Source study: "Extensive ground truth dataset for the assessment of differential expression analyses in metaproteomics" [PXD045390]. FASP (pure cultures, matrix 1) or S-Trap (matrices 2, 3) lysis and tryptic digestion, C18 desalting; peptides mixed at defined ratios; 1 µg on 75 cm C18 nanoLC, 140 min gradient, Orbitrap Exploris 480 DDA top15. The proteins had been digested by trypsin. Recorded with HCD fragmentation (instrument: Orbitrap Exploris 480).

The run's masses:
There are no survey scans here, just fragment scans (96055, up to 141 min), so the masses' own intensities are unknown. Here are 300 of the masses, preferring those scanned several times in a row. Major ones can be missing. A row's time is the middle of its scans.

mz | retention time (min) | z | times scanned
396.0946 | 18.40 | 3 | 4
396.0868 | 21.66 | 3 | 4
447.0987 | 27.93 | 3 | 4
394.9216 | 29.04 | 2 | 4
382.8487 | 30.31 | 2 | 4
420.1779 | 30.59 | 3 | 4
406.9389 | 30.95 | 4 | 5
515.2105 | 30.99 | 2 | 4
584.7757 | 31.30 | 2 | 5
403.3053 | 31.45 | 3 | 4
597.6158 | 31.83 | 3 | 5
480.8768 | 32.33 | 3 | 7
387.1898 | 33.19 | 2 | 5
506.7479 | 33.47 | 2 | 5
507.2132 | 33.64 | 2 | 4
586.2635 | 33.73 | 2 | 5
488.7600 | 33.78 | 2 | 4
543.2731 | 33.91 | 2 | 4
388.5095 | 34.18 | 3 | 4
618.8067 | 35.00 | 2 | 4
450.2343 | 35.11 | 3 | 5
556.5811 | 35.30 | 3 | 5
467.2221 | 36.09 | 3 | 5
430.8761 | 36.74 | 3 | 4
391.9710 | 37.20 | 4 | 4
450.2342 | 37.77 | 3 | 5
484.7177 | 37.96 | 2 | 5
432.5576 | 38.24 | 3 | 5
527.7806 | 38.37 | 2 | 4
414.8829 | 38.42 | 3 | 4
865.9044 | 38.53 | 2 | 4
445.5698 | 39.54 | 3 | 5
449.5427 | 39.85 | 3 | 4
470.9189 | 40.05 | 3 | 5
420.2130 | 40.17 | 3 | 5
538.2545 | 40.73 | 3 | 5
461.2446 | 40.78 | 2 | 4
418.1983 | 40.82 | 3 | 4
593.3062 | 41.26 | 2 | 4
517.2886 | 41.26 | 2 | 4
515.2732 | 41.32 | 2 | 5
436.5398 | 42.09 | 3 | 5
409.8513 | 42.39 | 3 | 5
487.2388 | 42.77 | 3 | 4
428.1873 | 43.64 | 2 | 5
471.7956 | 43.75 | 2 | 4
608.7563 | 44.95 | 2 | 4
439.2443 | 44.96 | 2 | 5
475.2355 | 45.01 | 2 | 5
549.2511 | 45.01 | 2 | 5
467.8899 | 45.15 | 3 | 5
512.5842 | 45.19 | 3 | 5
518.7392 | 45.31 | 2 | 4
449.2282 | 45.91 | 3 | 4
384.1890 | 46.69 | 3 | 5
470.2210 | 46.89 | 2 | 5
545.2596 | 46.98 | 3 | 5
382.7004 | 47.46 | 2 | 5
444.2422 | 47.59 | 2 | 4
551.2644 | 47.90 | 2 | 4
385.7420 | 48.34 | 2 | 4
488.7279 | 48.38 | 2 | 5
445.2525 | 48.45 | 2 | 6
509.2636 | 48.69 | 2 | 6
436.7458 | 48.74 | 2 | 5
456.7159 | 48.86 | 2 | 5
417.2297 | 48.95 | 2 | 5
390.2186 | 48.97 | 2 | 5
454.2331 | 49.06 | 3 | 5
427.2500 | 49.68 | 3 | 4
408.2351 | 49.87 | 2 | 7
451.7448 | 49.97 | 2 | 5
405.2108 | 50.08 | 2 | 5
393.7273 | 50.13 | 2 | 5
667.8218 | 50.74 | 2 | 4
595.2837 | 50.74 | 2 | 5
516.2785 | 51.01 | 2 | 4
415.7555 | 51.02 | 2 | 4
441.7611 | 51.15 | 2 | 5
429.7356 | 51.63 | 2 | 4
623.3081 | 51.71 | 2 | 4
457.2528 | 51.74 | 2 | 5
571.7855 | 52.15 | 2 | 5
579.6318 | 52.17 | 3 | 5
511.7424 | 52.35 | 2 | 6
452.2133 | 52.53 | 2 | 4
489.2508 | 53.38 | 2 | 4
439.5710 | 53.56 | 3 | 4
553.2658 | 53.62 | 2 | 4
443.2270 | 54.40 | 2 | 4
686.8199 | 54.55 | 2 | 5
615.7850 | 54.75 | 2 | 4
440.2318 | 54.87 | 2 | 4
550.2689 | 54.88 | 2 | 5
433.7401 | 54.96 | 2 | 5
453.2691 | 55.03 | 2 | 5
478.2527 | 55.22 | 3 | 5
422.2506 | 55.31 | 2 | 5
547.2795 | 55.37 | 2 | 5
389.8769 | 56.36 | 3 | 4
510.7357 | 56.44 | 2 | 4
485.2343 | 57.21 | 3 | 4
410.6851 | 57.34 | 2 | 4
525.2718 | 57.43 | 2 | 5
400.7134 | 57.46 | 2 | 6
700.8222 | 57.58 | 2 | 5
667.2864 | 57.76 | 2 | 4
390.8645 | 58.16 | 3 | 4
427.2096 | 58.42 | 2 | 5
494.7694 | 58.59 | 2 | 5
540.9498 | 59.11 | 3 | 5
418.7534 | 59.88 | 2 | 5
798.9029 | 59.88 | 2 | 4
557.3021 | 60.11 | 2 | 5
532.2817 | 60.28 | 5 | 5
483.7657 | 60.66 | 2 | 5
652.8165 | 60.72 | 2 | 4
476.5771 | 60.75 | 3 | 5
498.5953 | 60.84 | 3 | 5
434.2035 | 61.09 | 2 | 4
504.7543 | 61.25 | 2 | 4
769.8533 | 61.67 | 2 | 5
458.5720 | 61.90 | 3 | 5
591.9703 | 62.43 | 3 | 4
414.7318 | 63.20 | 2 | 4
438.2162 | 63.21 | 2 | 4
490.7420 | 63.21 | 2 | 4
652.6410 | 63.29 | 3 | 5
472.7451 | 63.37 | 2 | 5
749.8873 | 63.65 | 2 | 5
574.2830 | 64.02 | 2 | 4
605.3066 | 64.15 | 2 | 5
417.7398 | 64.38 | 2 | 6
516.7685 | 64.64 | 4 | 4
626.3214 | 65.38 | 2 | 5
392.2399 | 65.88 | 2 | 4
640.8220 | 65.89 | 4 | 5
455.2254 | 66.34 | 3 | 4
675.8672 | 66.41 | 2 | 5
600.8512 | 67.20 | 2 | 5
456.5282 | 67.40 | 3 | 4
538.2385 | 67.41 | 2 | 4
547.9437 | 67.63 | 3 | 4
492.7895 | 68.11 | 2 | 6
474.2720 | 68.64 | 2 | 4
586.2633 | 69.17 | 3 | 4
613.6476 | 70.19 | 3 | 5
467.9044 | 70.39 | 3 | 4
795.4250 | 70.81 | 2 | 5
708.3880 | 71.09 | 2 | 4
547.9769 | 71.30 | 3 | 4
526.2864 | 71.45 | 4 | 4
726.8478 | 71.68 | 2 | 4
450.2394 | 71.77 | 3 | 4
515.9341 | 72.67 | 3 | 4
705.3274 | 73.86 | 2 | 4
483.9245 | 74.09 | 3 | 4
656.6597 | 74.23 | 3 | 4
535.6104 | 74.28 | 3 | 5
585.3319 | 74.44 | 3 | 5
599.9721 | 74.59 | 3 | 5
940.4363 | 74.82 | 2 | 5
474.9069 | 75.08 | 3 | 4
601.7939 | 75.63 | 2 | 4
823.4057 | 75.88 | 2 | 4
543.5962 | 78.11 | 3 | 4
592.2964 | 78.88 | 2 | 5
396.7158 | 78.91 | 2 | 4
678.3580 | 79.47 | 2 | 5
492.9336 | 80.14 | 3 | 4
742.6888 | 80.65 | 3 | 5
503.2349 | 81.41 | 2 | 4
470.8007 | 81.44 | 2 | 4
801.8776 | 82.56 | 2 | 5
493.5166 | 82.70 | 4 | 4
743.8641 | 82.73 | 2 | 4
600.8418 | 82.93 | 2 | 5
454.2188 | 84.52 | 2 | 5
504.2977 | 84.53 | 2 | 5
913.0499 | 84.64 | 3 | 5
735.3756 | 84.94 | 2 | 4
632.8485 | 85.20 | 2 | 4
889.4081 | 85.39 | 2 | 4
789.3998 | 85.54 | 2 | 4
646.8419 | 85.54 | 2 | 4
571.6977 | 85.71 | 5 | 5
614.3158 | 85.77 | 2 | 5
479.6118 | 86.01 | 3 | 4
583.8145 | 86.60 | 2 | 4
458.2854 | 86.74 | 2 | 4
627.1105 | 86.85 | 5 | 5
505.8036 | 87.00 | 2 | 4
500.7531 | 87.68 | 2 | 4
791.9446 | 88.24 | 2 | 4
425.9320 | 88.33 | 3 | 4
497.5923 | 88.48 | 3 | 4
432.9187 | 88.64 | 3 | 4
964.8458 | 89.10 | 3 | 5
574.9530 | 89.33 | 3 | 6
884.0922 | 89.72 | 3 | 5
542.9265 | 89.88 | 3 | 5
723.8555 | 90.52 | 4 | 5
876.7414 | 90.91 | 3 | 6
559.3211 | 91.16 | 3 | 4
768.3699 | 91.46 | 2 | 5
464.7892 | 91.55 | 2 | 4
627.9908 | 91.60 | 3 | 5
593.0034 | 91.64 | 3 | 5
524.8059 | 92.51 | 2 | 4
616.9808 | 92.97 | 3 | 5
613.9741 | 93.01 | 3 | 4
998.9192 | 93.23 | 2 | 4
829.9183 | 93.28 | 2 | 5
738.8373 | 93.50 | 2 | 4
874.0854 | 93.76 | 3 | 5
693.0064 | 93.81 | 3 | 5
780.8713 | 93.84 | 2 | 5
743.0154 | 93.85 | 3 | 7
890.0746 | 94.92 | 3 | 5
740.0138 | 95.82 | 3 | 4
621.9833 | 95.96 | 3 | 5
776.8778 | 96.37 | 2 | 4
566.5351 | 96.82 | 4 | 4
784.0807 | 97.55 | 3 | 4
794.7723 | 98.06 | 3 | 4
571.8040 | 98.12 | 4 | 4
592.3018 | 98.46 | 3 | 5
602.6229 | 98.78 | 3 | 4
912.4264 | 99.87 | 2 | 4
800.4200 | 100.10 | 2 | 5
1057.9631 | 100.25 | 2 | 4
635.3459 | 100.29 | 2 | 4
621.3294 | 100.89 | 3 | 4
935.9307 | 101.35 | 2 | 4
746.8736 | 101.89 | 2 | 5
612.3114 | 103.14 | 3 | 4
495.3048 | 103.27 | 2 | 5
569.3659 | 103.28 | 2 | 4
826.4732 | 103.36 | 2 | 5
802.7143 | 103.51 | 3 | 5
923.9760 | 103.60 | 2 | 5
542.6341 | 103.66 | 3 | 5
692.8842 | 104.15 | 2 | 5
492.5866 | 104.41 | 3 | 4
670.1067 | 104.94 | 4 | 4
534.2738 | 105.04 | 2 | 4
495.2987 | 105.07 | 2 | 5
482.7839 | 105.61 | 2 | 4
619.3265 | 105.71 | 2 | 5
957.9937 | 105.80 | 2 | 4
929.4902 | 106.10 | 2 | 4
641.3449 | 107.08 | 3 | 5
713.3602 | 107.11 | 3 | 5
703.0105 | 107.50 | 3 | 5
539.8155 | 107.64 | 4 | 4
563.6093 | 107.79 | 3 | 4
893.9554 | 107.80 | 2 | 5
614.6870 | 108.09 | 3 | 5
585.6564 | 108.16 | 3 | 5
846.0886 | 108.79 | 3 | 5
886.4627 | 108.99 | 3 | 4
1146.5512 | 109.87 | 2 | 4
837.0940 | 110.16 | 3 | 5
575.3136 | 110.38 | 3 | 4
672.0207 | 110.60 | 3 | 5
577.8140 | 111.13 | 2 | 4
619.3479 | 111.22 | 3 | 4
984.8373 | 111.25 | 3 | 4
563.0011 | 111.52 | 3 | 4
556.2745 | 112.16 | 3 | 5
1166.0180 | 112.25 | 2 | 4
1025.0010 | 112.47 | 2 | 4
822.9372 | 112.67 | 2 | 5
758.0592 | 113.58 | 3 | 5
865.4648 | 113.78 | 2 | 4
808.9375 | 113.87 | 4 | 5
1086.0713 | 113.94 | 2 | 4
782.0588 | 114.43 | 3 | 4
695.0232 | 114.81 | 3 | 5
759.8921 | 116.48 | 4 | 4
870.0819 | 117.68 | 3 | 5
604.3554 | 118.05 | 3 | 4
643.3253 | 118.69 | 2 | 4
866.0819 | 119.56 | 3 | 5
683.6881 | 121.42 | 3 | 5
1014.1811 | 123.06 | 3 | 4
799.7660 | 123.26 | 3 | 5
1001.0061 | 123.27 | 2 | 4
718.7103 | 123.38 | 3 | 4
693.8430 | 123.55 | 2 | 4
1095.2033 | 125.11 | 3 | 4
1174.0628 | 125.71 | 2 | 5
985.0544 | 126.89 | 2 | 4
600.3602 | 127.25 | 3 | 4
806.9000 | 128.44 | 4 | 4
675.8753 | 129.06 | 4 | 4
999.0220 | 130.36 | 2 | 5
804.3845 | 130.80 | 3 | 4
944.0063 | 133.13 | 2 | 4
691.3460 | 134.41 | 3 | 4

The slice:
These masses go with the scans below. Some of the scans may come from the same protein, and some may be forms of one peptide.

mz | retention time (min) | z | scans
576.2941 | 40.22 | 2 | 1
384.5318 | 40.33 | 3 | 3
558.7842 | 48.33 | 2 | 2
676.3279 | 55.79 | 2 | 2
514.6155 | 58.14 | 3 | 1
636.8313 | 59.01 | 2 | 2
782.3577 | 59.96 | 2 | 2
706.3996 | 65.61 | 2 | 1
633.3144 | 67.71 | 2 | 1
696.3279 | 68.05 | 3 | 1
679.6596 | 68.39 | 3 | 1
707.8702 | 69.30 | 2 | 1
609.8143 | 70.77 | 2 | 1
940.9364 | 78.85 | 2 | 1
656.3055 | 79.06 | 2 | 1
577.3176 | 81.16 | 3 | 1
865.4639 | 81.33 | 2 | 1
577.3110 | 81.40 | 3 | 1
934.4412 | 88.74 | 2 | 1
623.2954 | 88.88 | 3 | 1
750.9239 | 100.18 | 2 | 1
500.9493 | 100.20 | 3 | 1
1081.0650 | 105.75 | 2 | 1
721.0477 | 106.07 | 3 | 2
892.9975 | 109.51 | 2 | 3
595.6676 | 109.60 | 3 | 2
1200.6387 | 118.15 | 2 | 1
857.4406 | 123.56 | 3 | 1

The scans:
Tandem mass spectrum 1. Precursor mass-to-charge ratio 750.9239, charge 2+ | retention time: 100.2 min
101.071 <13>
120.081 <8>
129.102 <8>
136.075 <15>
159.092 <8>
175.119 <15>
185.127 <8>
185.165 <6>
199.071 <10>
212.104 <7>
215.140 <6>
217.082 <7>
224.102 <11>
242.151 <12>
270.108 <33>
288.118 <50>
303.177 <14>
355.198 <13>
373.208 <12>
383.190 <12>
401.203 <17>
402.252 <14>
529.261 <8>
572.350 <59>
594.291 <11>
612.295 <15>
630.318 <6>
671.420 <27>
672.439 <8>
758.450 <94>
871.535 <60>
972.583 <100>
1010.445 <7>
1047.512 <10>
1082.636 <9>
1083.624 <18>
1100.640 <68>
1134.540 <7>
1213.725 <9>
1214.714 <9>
Matches:
* ESALQTLSVGLVQR - 99%
From: Transmembrane protein (RL2654, Q1MFY1, Rhizobium johnstonii)
Peak identities:
ion	m/z
y1	175.119
y2	303.177
y5	572.350
y6	671.420
y7	758.450
y8	871.535
y9	972.583
y10	1100.640
y11	1213.725
b2	217.082
b3	288.118
b4	401.203
b5	529.261
y10-H2O	1082.636
y10-NH3	1083.624
b2-H2O	199.071
b3-H2O	270.108
b4-H2O	383.190
b6-H2O	612.295
a4	373.208
int AL	185.127
int TL	215.140
int LQ	242.151
imm. Q	101.071

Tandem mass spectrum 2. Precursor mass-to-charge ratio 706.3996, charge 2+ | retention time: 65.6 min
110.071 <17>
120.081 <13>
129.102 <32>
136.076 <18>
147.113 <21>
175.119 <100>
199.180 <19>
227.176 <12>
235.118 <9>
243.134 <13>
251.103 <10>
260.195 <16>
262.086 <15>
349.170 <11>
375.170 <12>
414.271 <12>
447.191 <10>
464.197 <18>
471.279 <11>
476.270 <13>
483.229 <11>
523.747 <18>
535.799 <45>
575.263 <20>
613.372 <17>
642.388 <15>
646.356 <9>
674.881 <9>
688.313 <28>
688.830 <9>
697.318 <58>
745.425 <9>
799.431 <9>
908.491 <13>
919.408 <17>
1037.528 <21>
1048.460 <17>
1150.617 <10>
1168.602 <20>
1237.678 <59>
Matches:
* ILDETARPIIDR - 85%
From: Transmembrane protein (RL2654, Q1MFY1, Rhizobium johnstonii)
Peak identities:
ion	m/z
y1	175.119
y5	613.372
y8²⁺	471.279
y9²⁺	535.799
b2	227.176
b7	799.431
b11	1237.678
y10-NH3	1168.602
a2	199.180

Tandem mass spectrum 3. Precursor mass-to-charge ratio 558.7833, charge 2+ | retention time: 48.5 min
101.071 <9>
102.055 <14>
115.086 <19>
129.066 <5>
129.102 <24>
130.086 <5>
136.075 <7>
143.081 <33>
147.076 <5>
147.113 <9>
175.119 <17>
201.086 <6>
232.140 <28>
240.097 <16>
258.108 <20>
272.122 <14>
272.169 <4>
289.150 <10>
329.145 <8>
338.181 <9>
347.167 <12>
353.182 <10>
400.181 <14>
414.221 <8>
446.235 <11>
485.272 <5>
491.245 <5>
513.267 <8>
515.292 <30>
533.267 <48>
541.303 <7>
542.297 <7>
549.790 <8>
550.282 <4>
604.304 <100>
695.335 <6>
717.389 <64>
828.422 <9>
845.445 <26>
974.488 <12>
Matches:
* AAEQLASVDGR - 99%
From: Transmembrane protein (RL2654, Q1MFY1, Rhizobium johnstonii)
Peak identities:
ion	m/z
y1	175.119
y2	232.140
y3	347.167
y4	446.235
y5	533.267
y6	604.304
y7	717.389
y8	845.445
y9	974.488
b2	143.081
b3	272.122
b4	400.181
b5	513.267
y8-NH3	828.422
y8-H2O²⁺	414.221
a2	115.086
a5	485.272
int AE	201.086
int EQ-H2O	240.097
int EQ	258.108
int AEQ	329.145
imm. Q	101.071
imm. E	102.055

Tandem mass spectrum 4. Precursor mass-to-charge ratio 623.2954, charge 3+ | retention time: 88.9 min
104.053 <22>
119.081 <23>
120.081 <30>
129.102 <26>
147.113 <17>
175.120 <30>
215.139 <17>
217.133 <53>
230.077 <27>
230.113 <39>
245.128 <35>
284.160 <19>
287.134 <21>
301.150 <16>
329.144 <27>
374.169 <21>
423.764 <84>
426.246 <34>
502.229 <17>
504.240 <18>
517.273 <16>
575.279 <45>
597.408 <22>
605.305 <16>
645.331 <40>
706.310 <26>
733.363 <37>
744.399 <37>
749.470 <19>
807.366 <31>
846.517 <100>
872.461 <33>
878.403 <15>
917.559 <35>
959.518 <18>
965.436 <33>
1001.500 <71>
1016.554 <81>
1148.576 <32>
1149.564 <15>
Matches:
* STLSGAGSEISATMADVDR - 45%
* SALSGTGSEISATMADVDR - 40%
Different peptides fit this precursor.
From: Transmembrane protein (RL2654, Q1MFY1, Rhizobium johnstonii), if the peptide is right
Peak identities (best match):
ion	m/z
y1	175.120
y4	504.240
y5	575.279
y7	807.366
y8	878.403
y9	965.436
b3-H2O	284.160
imm. M	104.053

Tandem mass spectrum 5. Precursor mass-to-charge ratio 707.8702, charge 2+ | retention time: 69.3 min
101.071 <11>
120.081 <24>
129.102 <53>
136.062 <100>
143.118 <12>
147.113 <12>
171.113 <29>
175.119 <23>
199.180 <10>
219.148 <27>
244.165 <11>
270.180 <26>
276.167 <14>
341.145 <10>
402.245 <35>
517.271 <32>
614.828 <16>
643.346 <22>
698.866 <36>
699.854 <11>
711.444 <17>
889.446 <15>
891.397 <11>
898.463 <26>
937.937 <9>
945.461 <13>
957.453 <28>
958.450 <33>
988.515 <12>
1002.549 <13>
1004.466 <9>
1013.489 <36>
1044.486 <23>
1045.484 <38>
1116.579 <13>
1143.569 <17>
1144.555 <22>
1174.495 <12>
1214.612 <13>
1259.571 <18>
Matches:
* EALREAIDDAVGR - 90%
From: Transmembrane protein (RL2654, Q1MFY1, Rhizobium johnstonii)
Peak identities:
ion	m/z
y1	175.119
y4	402.245
y5	517.271
y9	945.461
y12²⁺	643.346
b8	898.463
b9	1013.489
prec-H2O²⁺	698.866

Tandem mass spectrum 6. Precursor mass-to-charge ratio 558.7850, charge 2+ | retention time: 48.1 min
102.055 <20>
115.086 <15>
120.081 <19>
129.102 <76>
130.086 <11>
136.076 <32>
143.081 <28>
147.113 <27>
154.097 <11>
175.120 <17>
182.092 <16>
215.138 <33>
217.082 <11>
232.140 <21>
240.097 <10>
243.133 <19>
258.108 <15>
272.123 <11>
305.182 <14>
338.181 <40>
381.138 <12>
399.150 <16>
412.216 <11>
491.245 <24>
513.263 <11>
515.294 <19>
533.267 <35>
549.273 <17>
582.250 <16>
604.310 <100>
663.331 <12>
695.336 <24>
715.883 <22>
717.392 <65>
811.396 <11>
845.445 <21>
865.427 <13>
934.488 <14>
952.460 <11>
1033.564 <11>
Same precursor as scan 3 and at about the same time. Recurring here: that scan's b3, b5, y1, y2, y5, y6, y7 and y8.
Matches:
* AAEQLASVDGR - 99%
From: Transmembrane protein (RL2654, Q1MFY1, Rhizobium johnstonii)
Peak identities:
ion	m/z
y1	175.120
y2	232.140
y5	533.267
y6	604.310
y7	717.392
y8	845.445
b2	143.081
b3	272.123
b5	513.263
a2	115.086
imm. E	102.055

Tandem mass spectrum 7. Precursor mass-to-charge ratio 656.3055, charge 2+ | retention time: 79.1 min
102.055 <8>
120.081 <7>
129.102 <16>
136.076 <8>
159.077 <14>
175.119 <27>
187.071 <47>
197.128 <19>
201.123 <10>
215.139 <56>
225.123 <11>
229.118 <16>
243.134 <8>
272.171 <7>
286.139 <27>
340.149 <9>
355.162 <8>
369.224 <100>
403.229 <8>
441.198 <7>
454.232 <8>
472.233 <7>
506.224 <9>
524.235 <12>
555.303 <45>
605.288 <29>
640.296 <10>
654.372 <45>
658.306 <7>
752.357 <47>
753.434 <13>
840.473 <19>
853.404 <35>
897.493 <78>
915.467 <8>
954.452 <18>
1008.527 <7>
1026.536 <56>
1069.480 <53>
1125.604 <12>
Matches:
* EIDTTFSDIDR - 99%
From: Transmembrane protein (RL2654, Q1MFY1, Rhizobium johnstonii)
Peak identities:
ion	m/z
y1	175.119
y3	403.229
y5	605.288
y6	752.357
y7	853.404
y8	954.452
y9	1069.480
b2	243.134
b2-H2O	225.123
b3-H2O	340.149
b4-H2O	441.198
a1	102.055
a2	215.139
imm. F	120.081
Looks chimeric with: GEVEGSVVWPPR (2+), giving b2 187.071, y2 272.171, b3 286.139, y3 369.224, y4 555.303, y5 654.372, b7 658.306, y7 840.473, y8 897.493, y9 1026.536, y10 1125.604

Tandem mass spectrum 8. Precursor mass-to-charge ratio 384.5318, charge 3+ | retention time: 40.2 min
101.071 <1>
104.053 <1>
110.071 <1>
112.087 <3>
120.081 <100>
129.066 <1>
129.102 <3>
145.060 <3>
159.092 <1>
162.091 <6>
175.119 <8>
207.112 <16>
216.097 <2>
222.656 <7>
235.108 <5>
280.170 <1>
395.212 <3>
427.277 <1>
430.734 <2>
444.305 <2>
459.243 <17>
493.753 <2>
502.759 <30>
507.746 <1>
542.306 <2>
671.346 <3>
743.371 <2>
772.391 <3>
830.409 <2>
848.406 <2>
Matches:
* FSGATEDIRR - 99%
From: Transmembrane protein (RL2654, Q1MFY1, Rhizobium johnstonii)
Peak identities:
ion	m/z
y1	175.119
y3	444.305
y3²⁺	222.656
y4²⁺	280.170
y6²⁺	395.212
y7²⁺	430.734
y8²⁺	459.243
y9²⁺	502.759
b2	235.108
y3-NH3	427.277
y4-NH3	542.306
y5-NH3	671.346
y6-NH3	772.391
y9-H2O²⁺	493.753
a2	207.112
int GA-CO	101.071
int GA	129.066
int SG	145.060
int SGA	216.097
imm. R-NH3	112.087
imm. F	120.081

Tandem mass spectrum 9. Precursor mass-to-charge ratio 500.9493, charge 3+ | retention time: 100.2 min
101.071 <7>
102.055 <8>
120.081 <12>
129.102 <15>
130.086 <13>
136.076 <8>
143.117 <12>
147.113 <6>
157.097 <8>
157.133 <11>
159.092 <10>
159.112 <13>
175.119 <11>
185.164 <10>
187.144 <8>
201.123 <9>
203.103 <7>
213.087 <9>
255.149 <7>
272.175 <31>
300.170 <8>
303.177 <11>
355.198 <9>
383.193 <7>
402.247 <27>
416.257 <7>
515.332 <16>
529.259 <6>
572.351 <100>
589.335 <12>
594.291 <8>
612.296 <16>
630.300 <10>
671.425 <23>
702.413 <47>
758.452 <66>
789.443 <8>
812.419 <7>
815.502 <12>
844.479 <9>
Same neutral mass as scan 1, in a different charge state and at about the same time. Shared peaks include that scan's b5, y1, y2, y5, y6 and y7.
Matches:
* ESALQTLSVGLVQR - 99%
From: Transmembrane protein (RL2654, Q1MFY1, Rhizobium johnstonii)
Peak identities:
ion	m/z
y1	175.119
y2	303.177
y3	402.247
y4	515.332
y5	572.351
y6	671.425
y7	758.452
b5	529.259
b4-H2O	383.193
b6-H2O	612.296
b8-H2O	812.419
a1	102.055
int VG-CO	129.102
int VG	157.097
int LS	201.123
imm. Q	101.071

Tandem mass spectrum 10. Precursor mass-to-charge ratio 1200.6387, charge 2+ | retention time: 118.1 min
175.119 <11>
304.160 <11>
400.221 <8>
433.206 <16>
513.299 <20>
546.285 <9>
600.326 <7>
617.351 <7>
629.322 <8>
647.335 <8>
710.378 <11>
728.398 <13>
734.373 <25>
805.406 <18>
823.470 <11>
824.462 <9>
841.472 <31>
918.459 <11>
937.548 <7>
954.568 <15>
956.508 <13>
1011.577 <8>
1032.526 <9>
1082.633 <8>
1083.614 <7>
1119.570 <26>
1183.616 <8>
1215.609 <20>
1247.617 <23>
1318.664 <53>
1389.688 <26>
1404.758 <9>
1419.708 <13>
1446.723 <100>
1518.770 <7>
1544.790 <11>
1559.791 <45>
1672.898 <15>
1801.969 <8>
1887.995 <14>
Matches:
* VLTQASQLLGAAQSNLASTLEER - 99%
From: Transmembrane protein (RL2654, Q1MFY1, Rhizobium johnstonii)
Peak identities:
ion	m/z
y1	175.119
y2	304.160
y3	433.206
y4	546.285
y5	647.335
y6	734.373
y7	805.406
y9	1032.526
y10	1119.570
y11	1247.617
y12	1318.664
y13	1389.688
y14	1446.723
y15	1559.791
y16	1672.898
y18	1887.995
b5	513.299
b6	600.326
b7	728.398
b8	841.472
b9	954.568
b10	1011.577
b11	1082.633
y5-H2O	629.322
b7-H2O	710.378
b8-H2O	823.470
b8-NH3	824.462
b9-NH3	937.548
int ASQL	400.221

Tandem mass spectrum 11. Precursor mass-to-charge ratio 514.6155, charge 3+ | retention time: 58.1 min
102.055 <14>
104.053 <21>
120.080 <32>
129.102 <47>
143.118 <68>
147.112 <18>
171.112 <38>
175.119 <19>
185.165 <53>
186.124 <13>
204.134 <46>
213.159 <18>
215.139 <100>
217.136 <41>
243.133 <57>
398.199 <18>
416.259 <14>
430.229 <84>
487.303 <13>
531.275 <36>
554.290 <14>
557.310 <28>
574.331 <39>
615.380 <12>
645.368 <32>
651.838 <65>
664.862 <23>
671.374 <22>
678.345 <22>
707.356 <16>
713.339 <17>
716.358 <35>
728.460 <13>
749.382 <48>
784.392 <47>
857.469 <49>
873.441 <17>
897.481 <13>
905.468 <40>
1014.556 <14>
Matches:
* LRAENEALASAVAAR - 90%
From: Transmembrane protein (RL2654, Q1MFY1, Rhizobium johnstonii)
Peak identities:
ion	m/z
y1	175.119
y4	416.259
y5	487.303
y6	574.331
y7	645.368
b7	784.392
b8	897.481
y6-NH3	557.310
imm. E	102.055
Looks chimeric with: IEGPDKGVAFTPEGK (3+), giving y1 147.112, y2 204.134, b2 243.133, y4 430.229, y5 531.275, y6 678.345, y7 749.382, y9 905.468

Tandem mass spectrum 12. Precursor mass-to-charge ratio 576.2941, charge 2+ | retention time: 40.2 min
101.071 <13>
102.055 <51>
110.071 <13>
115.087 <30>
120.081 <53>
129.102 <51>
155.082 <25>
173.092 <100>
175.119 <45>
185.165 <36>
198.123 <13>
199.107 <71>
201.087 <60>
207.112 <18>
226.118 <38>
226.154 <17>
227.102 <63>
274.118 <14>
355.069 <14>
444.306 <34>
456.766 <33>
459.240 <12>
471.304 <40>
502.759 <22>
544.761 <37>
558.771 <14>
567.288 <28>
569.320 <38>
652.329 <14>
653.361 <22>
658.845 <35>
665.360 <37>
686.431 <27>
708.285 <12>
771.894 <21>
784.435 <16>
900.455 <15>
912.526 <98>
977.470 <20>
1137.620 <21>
Same neutral mass as scan 8, in a different charge state and at about the same time. The peaks in common include scan 8's y1, y3, y8²⁺ and y9²⁺.
Matches:
* FSGATEDIRR - 90%
From: Transmembrane protein (RL2654, Q1MFY1, Rhizobium johnstonii)
Peak identities:
ion	m/z
y1	175.119
y3	444.306
y8²⁺	459.240
y9²⁺	502.759
b7	708.285
b9	977.470
y8-NH3	900.455
b3-H2O	274.118
a2	207.112
prec-H2O²⁺	567.288
imm. E	102.055
imm. F	120.081

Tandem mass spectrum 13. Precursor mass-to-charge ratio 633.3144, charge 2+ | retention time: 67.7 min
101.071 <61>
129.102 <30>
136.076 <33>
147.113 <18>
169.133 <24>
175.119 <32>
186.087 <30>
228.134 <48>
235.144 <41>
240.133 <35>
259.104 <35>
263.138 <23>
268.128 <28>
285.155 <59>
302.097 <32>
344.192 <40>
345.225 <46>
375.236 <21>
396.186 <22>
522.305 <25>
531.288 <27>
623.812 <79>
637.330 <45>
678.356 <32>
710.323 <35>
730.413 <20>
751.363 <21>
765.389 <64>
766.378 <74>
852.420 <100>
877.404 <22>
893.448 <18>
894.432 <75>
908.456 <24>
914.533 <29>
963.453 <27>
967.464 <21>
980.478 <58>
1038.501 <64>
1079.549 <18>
Matches:
* QGVQSSFADIGR via the M+1 peak - 75%
* EGVQSSFADIGR - 15%
Different peptides fit this precursor.
Peak identities (best match):
ion	m/z
y1	175.119
y3	345.225
y5	531.288
y6	678.356
y7	765.389
y8	852.420
y9	980.478
y10	1079.549
b2	186.087
b3	285.155
y9-NH3	963.453
b3-NH3	268.128
b4-NH3	396.186
a1	101.071
prec-H2O²⁺	623.812
int VQ	228.134

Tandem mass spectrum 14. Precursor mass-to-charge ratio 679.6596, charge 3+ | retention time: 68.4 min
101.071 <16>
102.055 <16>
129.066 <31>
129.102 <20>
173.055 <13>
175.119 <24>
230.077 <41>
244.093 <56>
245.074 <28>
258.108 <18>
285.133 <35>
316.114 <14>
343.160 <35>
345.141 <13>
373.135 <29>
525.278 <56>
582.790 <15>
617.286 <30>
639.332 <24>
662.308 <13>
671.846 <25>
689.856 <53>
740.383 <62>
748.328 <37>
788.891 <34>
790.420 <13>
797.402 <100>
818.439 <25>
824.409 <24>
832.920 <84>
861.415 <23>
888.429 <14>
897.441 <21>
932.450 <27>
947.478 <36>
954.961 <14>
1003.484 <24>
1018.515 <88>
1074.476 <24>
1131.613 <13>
Matches:
* AGDEANTTIDGTFANVERR - 99%
From: Transmembrane protein (RL2654, Q1MFY1, Rhizobium johnstonii)
Peak identities:
ion	m/z
y1	175.119
y9²⁺	525.278
y10²⁺	582.790
y11²⁺	639.332
y12²⁺	689.856
y13²⁺	740.383
y14²⁺	797.402
y15²⁺	832.920
y16²⁺	897.441
y17²⁺	954.961
b2	129.066
b3	244.093
b4	373.135
y14-NH3²⁺	788.891
y15-NH3²⁺	824.409
y16-H2O²⁺	888.429
a2	101.071
a4	345.141
int GD	173.055
int DE	245.074
int DEA	316.114
int NVE	343.160
imm. E	102.055

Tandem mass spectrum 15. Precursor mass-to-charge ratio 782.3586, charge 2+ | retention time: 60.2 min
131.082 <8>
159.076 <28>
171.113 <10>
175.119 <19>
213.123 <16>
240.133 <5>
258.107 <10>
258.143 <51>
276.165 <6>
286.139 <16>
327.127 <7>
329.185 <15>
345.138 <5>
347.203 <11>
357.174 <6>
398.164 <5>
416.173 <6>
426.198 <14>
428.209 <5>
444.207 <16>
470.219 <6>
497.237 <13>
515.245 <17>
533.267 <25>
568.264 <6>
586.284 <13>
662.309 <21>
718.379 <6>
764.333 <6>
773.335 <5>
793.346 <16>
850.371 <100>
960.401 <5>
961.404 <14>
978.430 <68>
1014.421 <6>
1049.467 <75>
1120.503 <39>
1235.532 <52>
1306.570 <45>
Matches:
* SAVADAAQGMEGEATR - 99%
From: Transmembrane protein (RL2654, Q1MFY1, Rhizobium johnstonii)
Peak identities:
ion	m/z
y1	175.119
y2	276.165
y3	347.203
y5	533.267
y6	662.309
y7	793.346
y8	850.371
y9	978.430
y10	1049.467
y11	1120.503
y12	1235.532
y13	1306.570
b2	159.076
b3	258.143
b4	329.185
b5	444.207
b6	515.245
b7	586.284
y9-NH3	961.404
b3-H2O	240.133
b5-H2O	426.198
b6-H2O	497.237
b11-NH3	1014.421
a2	131.082
int AV	171.113
int ADA	258.107
int VAD	286.139
int AVAD	357.174

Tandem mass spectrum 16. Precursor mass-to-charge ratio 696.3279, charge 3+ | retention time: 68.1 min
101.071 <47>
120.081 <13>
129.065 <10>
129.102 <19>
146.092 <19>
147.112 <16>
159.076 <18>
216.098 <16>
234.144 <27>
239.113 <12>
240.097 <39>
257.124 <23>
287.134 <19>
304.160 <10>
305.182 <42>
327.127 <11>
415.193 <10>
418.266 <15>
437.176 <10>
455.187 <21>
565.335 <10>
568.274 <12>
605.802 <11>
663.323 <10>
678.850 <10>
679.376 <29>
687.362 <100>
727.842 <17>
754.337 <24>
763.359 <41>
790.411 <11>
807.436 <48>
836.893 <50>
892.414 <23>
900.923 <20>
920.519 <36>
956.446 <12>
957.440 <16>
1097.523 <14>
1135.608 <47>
Matches:
* TGQQFAEDLNTKSDEFTR - 99%
From: Transmembrane protein (RL2654, Q1MFY1, Rhizobium johnstonii)
Peak identities:
ion	m/z
y6	754.337
y9	1097.523
y10²⁺	605.802
y11²⁺	663.323
y12²⁺	727.842
y13²⁺	763.359
y14²⁺	836.893
y15²⁺	900.923
b2	159.076
b3	287.134
b4	415.193
y15-NH3²⁺	892.414
y16-NH3²⁺	956.446
imm. Q	101.071
imm. F	120.081
Looks chimeric with: QQSQIQNFIASK (2+), giving y1 147.112, y2 234.144, b2 257.124, y3 305.182, y4 418.266, y5 565.335, y6 679.376, y7 807.436, y8 920.519, y10 1135.608

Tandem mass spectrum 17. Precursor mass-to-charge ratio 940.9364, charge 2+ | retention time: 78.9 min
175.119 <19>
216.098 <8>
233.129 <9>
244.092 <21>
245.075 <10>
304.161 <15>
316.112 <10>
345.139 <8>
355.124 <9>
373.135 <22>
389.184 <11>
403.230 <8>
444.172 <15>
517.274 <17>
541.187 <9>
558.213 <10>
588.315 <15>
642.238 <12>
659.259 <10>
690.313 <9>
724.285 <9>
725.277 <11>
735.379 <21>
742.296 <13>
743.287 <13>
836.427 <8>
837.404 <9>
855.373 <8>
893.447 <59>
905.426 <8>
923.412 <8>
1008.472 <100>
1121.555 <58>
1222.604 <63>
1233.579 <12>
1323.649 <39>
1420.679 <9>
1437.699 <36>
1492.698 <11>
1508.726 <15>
Relative to scan 14, this peptide measures about 156.10 Da lighter. Recurring here: that scan's b3, b4 and y1.
Matches:
* AGDEANTTIDGTFANVER - 99%
From: Transmembrane protein (RL2654, Q1MFY1, Rhizobium johnstonii)
Peak identities:
ion	m/z
y1	175.119
y2	304.161
y3	403.230
y4	517.274
y5	588.315
y6	735.379
y7	836.427
y8	893.447
y9	1008.472
y10	1121.555
y11	1222.604
y12	1323.649
y13	1437.699
y14	1508.726
y17²⁺	905.426
b3	244.092
b4	373.135
b5	444.172
b6	558.213
b7	659.259
y13-NH3	1420.679
b4-H2O	355.124
b6-NH3	541.187
b7-NH3	642.238
b8-H2O	742.296
b8-NH3	743.287
b9-H2O	855.373
a3	216.098
a4	345.139
int DE	245.075
int DEA	316.112

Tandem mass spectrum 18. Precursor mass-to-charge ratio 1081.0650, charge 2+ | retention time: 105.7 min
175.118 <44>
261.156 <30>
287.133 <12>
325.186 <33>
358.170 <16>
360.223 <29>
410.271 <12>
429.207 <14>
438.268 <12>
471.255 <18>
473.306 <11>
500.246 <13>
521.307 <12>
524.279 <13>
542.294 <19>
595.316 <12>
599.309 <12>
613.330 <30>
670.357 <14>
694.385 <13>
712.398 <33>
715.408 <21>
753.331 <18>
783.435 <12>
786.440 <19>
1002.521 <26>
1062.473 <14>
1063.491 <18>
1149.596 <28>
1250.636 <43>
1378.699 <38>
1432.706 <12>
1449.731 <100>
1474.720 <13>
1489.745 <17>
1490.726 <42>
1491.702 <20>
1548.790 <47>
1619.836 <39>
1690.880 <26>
Matches:
* LASQAAAVAQTFSEAGNAIVNK - 99%
From: Transmembrane protein (RL2654, Q1MFY1, Rhizobium johnstonii)
Peak identities:
ion	m/z
y2	261.156
y3	360.223
y4	473.306
y7	715.408
y8	786.440
y10	1002.521
y11	1149.596
y12	1250.636
y13	1378.699
y14	1449.731
y15	1548.790
y16	1619.836
y17	1690.880
b5	471.255
b6	542.294
b7	613.330
b8	712.398
b9	783.435
y14-NH3	1432.706
b6-H2O	524.279
b7-H2O	595.316
b8-H2O	694.385
int ASQ	287.133
int ASQA	358.170

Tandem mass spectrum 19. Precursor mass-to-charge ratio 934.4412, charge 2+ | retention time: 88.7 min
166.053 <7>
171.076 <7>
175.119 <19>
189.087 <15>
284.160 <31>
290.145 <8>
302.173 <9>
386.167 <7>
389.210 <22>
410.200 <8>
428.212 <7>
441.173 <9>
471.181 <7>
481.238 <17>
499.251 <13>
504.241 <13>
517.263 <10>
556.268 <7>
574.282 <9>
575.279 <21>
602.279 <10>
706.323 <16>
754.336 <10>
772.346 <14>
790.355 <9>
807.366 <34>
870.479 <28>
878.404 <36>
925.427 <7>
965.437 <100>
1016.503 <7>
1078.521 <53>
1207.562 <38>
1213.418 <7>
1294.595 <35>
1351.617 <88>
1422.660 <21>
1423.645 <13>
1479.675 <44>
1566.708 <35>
Matches:
* STLSGAGSEISATMADVDR - 99%
From: Transmembrane protein (RL2654, Q1MFY1, Rhizobium johnstonii)
Peak identities:
ion	m/z
y1	175.119
y2	290.145
y4	504.241
y5	575.279
y6	706.323
y7	807.366
y8	878.404
y9	965.437
y10	1078.521
y11	1207.562
y12	1294.595
y13	1351.617
y14	1422.660
y16	1566.708
b2	189.087
b3	302.173
b6	517.263
b7	574.282
b9	790.355
b16	1479.675
b2-H2O	171.076
b3-H2O	284.160
b5-H2O	428.212
b6-H2O	499.251
b7-H2O	556.268
b9-H2O	772.346
prec-H2O²⁺	925.427

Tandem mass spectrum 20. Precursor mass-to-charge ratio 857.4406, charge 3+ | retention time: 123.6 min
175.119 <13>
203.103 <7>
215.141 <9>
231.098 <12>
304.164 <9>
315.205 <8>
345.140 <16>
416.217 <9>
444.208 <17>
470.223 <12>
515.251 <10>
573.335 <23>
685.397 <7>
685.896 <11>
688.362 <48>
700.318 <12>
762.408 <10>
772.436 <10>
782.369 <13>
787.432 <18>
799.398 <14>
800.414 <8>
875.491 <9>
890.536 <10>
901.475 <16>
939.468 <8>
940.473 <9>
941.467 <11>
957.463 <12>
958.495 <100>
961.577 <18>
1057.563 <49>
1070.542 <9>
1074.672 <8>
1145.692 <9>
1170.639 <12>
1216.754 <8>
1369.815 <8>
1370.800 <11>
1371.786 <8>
Matches:
* TENVANAVSAIENSLVGNVN[+0.9840]GLVER - 99%
From: Transmembrane protein (RL2654, Q1MFY1, Rhizobium johnstonii)
Peak identities:
ion	m/z
y1	175.119
y2	304.164
y5	573.335
y6	688.362
y7	787.432
y8	901.475
y9	958.495
y10	1057.563
y11	1170.639
b2	231.098
b3	345.140
b4	444.208
b5	515.251
b7	700.318
b8	799.398
b10	957.463
b11	1070.542
y9-H2O	940.473
y9-NH3	941.467
b8-NH3	782.369
a2	203.103
a4	416.217

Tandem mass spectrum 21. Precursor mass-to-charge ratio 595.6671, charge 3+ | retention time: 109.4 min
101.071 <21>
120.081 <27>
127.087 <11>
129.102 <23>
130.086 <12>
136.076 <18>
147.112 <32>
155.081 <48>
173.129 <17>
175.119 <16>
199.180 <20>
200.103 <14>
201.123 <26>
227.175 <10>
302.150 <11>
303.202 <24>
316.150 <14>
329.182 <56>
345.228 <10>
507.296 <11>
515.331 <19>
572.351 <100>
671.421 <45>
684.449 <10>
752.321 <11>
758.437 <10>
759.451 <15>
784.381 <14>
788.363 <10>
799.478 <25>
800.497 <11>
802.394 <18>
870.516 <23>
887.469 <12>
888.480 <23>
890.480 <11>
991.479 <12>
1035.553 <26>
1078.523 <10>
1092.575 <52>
Matches:
* LSDISGQTLAQVGGIIGR - 99%
From: Transmembrane protein (RL2654, Q1MFY1, Rhizobium johnstonii)
Peak identities:
ion	m/z
y1	175.119
y3	345.228
y5	515.331
y6	572.351
y7	671.421
y8	799.478
y9	870.516
b2	201.123
b3	316.150
b8	802.394
b8-H2O	784.381
a2	173.129
imm. Q	101.071

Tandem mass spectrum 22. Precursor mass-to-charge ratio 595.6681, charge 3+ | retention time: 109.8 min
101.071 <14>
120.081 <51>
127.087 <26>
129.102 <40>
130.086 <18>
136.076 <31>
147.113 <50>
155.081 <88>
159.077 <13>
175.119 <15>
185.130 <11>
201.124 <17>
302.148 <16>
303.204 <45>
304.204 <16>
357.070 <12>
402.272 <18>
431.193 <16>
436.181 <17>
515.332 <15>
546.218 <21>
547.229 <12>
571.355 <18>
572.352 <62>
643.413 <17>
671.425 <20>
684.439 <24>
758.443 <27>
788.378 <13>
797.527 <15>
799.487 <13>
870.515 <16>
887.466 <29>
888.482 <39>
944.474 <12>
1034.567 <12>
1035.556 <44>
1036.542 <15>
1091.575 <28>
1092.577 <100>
Same precursor as scan 21 and at about the same time. Shared peaks include that scan's b2, y1, y5, y6, y7, y8 and y9.
Matches:
* LSDISGQTLAQVGGIIGR - 90%
From: Transmembrane protein (RL2654, Q1MFY1, Rhizobium johnstonii)
Peak identities:
ion	m/z
y1	175.119
y5	515.332
y6	572.352
y7	671.425
y8	799.487
y9	870.515
b2	201.124
imm. Q	101.071

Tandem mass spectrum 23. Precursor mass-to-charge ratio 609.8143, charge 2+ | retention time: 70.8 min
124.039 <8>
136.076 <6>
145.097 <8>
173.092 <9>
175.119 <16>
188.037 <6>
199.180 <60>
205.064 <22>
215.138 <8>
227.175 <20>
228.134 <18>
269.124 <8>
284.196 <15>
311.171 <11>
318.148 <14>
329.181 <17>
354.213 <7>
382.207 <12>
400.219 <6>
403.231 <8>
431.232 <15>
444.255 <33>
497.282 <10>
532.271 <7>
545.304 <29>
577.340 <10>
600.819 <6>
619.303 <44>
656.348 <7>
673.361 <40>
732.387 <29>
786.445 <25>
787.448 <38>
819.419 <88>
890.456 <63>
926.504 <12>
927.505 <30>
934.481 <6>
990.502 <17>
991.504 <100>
Matches:
* GGLTASLSEVER - 90%
From: Transmembrane protein (RL2654, Q1MFY1, Rhizobium johnstonii)
Peak identities:
ion	m/z
y1	175.119
y3	403.231
y4	532.271
y5	619.303
y6	732.387
y7	819.419
y8	890.456
y9	991.504
b3	228.134
b4	329.181
b5	400.219
b4-H2O	311.171
b5-H2O	382.207
prec-H2O²⁺	600.819
int TA-CO	145.097
int TA	173.092
int LT	215.138
Looks chimeric with: LLGM[+15.9949]IQTPATR (2+), giving b2 227.175, b3 284.196, b4 431.232, y4 444.255, y5 545.304, y6 673.361, y7 786.445, y9 990.502

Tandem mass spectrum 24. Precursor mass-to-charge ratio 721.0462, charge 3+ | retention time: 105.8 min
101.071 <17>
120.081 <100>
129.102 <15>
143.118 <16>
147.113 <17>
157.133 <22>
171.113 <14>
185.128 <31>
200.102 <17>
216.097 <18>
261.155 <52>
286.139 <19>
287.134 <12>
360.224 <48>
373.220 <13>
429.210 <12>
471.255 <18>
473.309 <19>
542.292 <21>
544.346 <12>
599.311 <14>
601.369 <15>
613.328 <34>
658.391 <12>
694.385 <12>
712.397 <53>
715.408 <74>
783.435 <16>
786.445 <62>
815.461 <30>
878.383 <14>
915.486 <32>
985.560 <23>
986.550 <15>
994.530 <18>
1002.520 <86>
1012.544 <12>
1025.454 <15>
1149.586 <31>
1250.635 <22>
The same neutral mass as scan 18, in a different charge state and at about the same time. The peaks in common include that scan's y2, y3, y4, y7, y8, y10, y11 and y12.
Matches:
* LASQAAAVAQTFSEAGNAIVNK - 99%
From: Transmembrane protein (RL2654, Q1MFY1, Rhizobium johnstonii)
Peak identities:
ion	m/z
y1	147.113
y2	261.155
y3	360.224
y4	473.309
y5	544.346
y6	658.391
y7	715.408
y8	786.445
y9	915.486
y10	1002.520
y11	1149.586
y12	1250.635
b2	185.128
b5	471.255
b6	542.292
b7	613.328
b8	712.397
b9	783.435
b11	1012.544
y1-H2O	129.102
b8-H2O	694.385
b11-H2O	994.530
a2	157.133
int QA	200.102
int SQ	216.097
int ASQ	287.134
imm. Q	101.071
imm. F	120.081
Looks chimeric with: GIDMFDC[+57.0215]VMPTR (2+), giving b2 171.113, b3 286.139, y3 373.220, y7 878.383, y8 1025.454

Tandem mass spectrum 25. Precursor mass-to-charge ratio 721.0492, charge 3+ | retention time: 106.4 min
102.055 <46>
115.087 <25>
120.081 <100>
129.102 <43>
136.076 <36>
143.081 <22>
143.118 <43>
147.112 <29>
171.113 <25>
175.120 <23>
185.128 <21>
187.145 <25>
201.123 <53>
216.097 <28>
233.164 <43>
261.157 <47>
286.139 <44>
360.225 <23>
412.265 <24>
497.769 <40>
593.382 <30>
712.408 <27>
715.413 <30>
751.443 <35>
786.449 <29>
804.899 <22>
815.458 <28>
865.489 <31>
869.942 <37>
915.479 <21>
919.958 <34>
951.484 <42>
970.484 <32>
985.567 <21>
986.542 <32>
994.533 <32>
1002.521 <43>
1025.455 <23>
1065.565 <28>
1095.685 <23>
The same precursor as scan 24. Recurring here: that scan's b8, y1, y2, y3, y7, y8, y9 and y10.
Matches:
* LASQAAAVAQTFSEAGNAIVNK - 90%
From: Transmembrane protein (RL2654, Q1MFY1, Rhizobium johnstonii)
Peak identities:
ion	m/z
y1	147.112
y2	261.157
y3	360.225
y7	715.413
y8	786.449
y9	915.479
y10	1002.521
b2	185.128
b8	712.408
y1-H2O	129.102
b11-H2O	994.533
imm. E	102.055
imm. F	120.081
Looks chimeric with: AALRPLENEAVDIGTLTTEIDNEEDKTAPHIVK (5+), giving b2 143.081, b4 412.265, y5 593.382, b7 751.443, b8 865.489, b10 1065.565

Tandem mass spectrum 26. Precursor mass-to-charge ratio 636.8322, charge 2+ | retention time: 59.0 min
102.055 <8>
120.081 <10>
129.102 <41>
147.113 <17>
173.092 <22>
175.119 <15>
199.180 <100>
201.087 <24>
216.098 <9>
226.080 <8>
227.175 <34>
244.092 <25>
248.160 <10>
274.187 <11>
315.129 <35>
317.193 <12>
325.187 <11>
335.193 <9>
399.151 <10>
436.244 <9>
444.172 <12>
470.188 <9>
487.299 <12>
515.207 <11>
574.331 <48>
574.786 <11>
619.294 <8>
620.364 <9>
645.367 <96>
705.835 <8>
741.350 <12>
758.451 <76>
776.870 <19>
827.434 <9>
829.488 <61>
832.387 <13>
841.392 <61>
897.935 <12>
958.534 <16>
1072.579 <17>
Compared with scan 11, the neutral mass is about 269.17 Da lighter. Shared peaks include scan 11's y1, y5, y6 and y7. Moved by the same mass: that scan's b7 to 515.207 (b5 here).
Matches:
* AENEALASAVAAR - 99%
From: Transmembrane protein (RL2654, Q1MFY1, Rhizobium johnstonii)
Peak identities:
ion	m/z
y1	175.119
y3	317.193
y5	487.299
y6	574.331
y7	645.367
y8	758.451
y9	829.488
y10	958.534
y11	1072.579
b2	201.087
b3	315.129
b4	444.172
b5	515.207
a2	173.092
int EN-CO	216.098
int EN-H2O	226.080
int EN	244.092
imm. E	102.055

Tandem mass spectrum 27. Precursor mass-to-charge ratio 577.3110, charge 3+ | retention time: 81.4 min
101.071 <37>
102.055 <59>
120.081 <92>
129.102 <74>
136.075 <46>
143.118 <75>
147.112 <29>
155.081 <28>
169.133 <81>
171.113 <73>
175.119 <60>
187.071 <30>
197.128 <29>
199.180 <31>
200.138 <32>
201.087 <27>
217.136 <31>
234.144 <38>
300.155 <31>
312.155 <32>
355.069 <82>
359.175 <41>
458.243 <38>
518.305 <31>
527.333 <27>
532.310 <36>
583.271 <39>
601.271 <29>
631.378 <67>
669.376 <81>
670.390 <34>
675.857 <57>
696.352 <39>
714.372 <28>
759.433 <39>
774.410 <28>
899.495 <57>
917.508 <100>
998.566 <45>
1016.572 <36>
Matches:
* VAEAETIVGTQVNAISK - 90%
From: Transmembrane protein (RL2654, Q1MFY1, Rhizobium johnstonii)
Peak identities:
ion	m/z
y1	147.112
y2	234.144
y5	532.310
y6	631.378
y7	759.433
y9	917.508
y10	1016.572
b2	171.113
b3	300.155
b7	714.372
y1-H2O	129.102
y9-H2O	899.495
y10-H2O	998.566
b6-H2O	583.271
b7-H2O	696.352
a2	143.118
imm. Q	101.071
imm. E	102.055

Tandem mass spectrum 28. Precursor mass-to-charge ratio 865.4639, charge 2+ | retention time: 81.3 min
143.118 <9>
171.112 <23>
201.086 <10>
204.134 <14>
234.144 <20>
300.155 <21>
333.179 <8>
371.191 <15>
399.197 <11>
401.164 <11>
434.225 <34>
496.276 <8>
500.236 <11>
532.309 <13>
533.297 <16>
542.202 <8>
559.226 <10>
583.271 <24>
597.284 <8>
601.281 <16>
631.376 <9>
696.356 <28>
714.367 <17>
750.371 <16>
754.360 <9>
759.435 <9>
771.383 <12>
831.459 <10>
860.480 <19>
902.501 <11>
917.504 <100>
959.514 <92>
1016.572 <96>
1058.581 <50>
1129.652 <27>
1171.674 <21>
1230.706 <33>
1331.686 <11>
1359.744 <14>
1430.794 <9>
Same neutral mass as scan 27, at another charge and at about the same time. Recurring here: scan 27's b3, b7, y2, y5, y6, y7, y9 and y10.
Matches:
* VAEAETIVGTQVNAISK - 90%
From: Transmembrane protein (RL2654, Q1MFY1, Rhizobium johnstonii)
Peak identities:
ion	m/z
y2	234.144
y5	532.309
y6	631.376
y7	759.435
y8	860.480
y9	917.504
y10	1016.572
y11	1129.652
y12	1230.706
y13	1359.744
y14	1430.794
b2	171.112
b3	300.155
b4	371.191
b5	500.236
b6	601.281
b7	714.367
b6-H2O	583.271
b7-H2O	696.356
a2	143.118
int AE	201.086
int AEAE	401.164
Looks chimeric with: IGNNC[+57.0215]LVGANALVTEGK (2+), giving y2 204.134, y3 333.179, b4 399.197, y4 434.225, b5 559.226, b7 771.383, y8 831.459, y10 959.514, y11 1058.581

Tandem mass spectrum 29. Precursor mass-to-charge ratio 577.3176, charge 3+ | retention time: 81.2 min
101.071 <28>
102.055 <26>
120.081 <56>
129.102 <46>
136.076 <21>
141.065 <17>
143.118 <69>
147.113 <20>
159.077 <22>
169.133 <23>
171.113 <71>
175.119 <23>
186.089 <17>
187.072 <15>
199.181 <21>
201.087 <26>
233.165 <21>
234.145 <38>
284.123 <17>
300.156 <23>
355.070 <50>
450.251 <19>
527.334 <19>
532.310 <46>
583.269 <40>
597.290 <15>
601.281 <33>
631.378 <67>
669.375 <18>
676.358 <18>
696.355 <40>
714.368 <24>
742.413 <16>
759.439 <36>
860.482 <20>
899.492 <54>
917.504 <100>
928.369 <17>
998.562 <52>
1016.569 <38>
Same neutral mass as scan 28, in a different charge state and at about the same time. Recurring here: scan 28's b7, y2, y5, y6, y7, y8, y9 and y10.
Matches:
* VAEAETIVGTQVNAISK - 99%
From: Transmembrane protein (RL2654, Q1MFY1, Rhizobium johnstonii)
Peak identities:
ion	m/z
y1	147.113
y2	234.145
y5	532.310
y6	631.378
y7	759.439
y8	860.482
y9	917.504
y10	1016.569
b2	171.113
b3	300.156
b6	601.281
b7	714.368
y1-H2O	129.102
y7-NH3	742.413
y9-H2O	899.492
y9-H2O²⁺	450.251
y10-H2O	998.562
b6-H2O	583.269
b7-H2O	696.355
a2	143.118
int GT-H2O	141.065
int GT	159.077
int NA	186.089
int AE	201.087
imm. Q	101.071
imm. E	102.055

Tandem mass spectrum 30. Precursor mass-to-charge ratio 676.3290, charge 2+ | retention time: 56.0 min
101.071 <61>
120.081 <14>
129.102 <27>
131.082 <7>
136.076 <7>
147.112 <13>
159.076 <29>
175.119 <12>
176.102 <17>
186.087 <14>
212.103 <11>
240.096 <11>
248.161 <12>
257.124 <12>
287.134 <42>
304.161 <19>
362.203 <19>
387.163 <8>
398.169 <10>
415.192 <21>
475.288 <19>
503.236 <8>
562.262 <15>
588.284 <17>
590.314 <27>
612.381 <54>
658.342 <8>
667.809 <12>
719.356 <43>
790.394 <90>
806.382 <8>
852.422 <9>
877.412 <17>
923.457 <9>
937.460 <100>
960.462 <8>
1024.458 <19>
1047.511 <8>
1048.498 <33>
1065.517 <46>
Relative to scan 16, this peptide measures about 735.32 Da lighter. Shared peaks include that scan's b2, b3 and b4. Shifted by that mass: scan 16's y9 to 362.203 (y3 here).
Matches:
* TGQQFAEDLNTK - 99%
From: Transmembrane protein (RL2654, Q1MFY1, Rhizobium johnstonii)
Peak identities:
ion	m/z
y1	147.112
y2	248.161
y3	362.203
y4	475.288
y5	590.314
y6	719.356
y7	790.394
y8	937.460
y9	1065.517
b2	159.076
b3	287.134
b4	415.192
b5	562.262
y1-H2O	129.102
y9-H2O	1047.511
y9-NH3	1048.498
y10-H2O²⁺	588.284
b4-NH3	398.169
a2	131.082
prec-NH3²⁺	667.809
int GQ	186.087
int QQ	257.124
imm. Q	101.071
imm. F	120.081

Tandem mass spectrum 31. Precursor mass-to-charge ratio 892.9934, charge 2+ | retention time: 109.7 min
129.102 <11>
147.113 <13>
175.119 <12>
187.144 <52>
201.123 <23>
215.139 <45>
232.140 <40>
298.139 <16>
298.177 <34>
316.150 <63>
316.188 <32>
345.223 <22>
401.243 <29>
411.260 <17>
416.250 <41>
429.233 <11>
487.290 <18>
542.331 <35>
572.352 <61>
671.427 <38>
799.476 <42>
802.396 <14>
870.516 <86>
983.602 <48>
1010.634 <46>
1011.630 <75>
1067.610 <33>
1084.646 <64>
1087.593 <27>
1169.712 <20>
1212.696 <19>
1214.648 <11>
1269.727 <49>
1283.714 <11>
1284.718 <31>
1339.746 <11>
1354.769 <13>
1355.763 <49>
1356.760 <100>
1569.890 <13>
The same neutral mass as scan 21, in a different charge state and at about the same time. Shared peaks include that scan's b3, b8, y1, y3, y6, y7, y8 and y9.
Matches:
* LSDISGQTLAQVGGIIGR - 99%
From: Transmembrane protein (RL2654, Q1MFY1, Rhizobium johnstonii)
Peak identities:
ion	m/z
y1	175.119
y2	232.140
y3	345.223
y6	572.352
y7	671.427
y8	799.476
y9	870.516
y10	983.602
y11	1084.646
y12	1212.696
y13	1269.727
y14	1356.760
b2	201.123
b3	316.150
b4	429.233
b8	802.396
y11-NH3	1067.610
y14-NH3	1339.746
b3-H2O	298.139
int TL-CO	187.144
int TL	215.139

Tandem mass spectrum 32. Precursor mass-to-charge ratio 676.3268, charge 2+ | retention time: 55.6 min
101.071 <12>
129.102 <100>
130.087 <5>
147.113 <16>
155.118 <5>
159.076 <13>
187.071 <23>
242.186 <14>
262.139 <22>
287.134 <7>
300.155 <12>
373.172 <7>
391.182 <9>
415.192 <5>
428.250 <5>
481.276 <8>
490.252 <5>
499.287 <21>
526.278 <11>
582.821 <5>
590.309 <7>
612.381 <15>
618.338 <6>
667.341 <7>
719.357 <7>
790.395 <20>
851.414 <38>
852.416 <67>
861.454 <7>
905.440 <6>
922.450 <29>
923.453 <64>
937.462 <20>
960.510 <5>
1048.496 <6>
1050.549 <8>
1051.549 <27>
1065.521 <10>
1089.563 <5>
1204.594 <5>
The same precursor as scan 30 and at about the same time. Shared peaks include that scan's b3, b4, y1, y5, y6, y7, y8 and y9.
Matches:
* TGQQFAEDLNTK - 99%
From: Transmembrane protein (RL2654, Q1MFY1, Rhizobium johnstonii)
Peak identities:
ion	m/z
y1	147.113
y5	590.309
y6	719.357
y7	790.395
y8	937.462
y9	1065.521
b2	159.076
b3	287.134
b4	415.192
y1-H2O	129.102
y1-NH3	130.087
y9-NH3	1048.496
imm. Q	101.071

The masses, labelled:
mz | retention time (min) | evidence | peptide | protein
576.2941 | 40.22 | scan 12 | FSGATEDIRR | Transmembrane protein (Q1MFY1)
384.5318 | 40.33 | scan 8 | FSGATEDIRR | Transmembrane protein (Q1MFY1)
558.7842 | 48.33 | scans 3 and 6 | AAEQLASVDGR | Transmembrane protein (Q1MFY1)
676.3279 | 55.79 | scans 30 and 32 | TGQQFAEDLNTK | Transmembrane protein (Q1MFY1)
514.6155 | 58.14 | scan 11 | LRAENEALASAVAAR | Transmembrane protein (Q1MFY1)
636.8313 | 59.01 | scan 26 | AENEALASAVAAR | Transmembrane protein (Q1MFY1)
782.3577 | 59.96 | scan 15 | SAVADAAQGMEGEATR | Transmembrane protein (Q1MFY1)
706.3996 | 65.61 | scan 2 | ILDETARPIIDR | Transmembrane protein (Q1MFY1)
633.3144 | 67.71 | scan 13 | QGVQSSFADIGR via the M+1 peak (uncertain) | -
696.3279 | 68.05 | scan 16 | TGQQFAEDLNTKSDEFTR | Transmembrane protein (Q1MFY1)
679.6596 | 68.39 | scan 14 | AGDEANTTIDGTFANVERR | Transmembrane protein (Q1MFY1)
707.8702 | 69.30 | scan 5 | EALREAIDDAVGR | Transmembrane protein (Q1MFY1)
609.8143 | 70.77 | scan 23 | GGLTASLSEVER | Transmembrane protein (Q1MFY1)
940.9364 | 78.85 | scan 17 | AGDEANTTIDGTFANVER | Transmembrane protein (Q1MFY1)
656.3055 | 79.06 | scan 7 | EIDTTFSDIDR | Transmembrane protein (Q1MFY1)
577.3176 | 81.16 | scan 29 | VAEAETIVGTQVNAISK | Transmembrane protein (Q1MFY1)
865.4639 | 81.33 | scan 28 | VAEAETIVGTQVNAISK | Transmembrane protein (Q1MFY1)
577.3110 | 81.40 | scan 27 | VAEAETIVGTQVNAISK | Transmembrane protein (Q1MFY1)
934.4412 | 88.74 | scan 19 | STLSGAGSEISATMADVDR | Transmembrane protein (Q1MFY1)
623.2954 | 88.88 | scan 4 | STLSGAGSEISATMADVDR (only a guess) | Transmembrane protein (Q1MFY1), if the peptide is right
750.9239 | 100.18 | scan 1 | ESALQTLSVGLVQR | Transmembrane protein (Q1MFY1)
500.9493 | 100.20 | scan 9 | ESALQTLSVGLVQR | Transmembrane protein (Q1MFY1)
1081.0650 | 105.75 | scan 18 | LASQAAAVAQTFSEAGNAIVNK | Transmembrane protein (Q1MFY1)
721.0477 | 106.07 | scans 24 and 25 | LASQAAAVAQTFSEAGNAIVNK | Transmembrane protein (Q1MFY1)
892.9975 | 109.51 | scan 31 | LSDISGQTLAQVGGIIGR | Transmembrane protein (Q1MFY1)
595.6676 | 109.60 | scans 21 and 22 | LSDISGQTLAQVGGIIGR | Transmembrane protein (Q1MFY1)
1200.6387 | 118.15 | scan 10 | VLTQASQLLGAAQSNLASTLEER | Transmembrane protein (Q1MFY1)
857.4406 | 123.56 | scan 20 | TENVANAVSAIENSLVGNVN[+0.9840]GLVER | Transmembrane protein (Q1MFY1)

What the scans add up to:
- Scans 1, 2, 3, 5, 6, 7, 8, 9, 10, 11, 12, 14, 15, 16, 17, 18, 19, 20, 21, 22, 23, 24, 25, 26, 27, 28, 29, 30, 31 and 32: 20 peptides of Transmembrane protein (RL2654, Q1MFY1, Rhizobium johnstonii). These scans cover residues 1537-1552, 1560-1577, 1597-1635, 1653-1671, 1690-1700, 1734-1745, 1768-1807, 1822-1832, 1865-1882, 1889-1925, 1994-2012, 2022-2033 and 2051-2073 of its 2375 residues. Scan 4 may belong here too.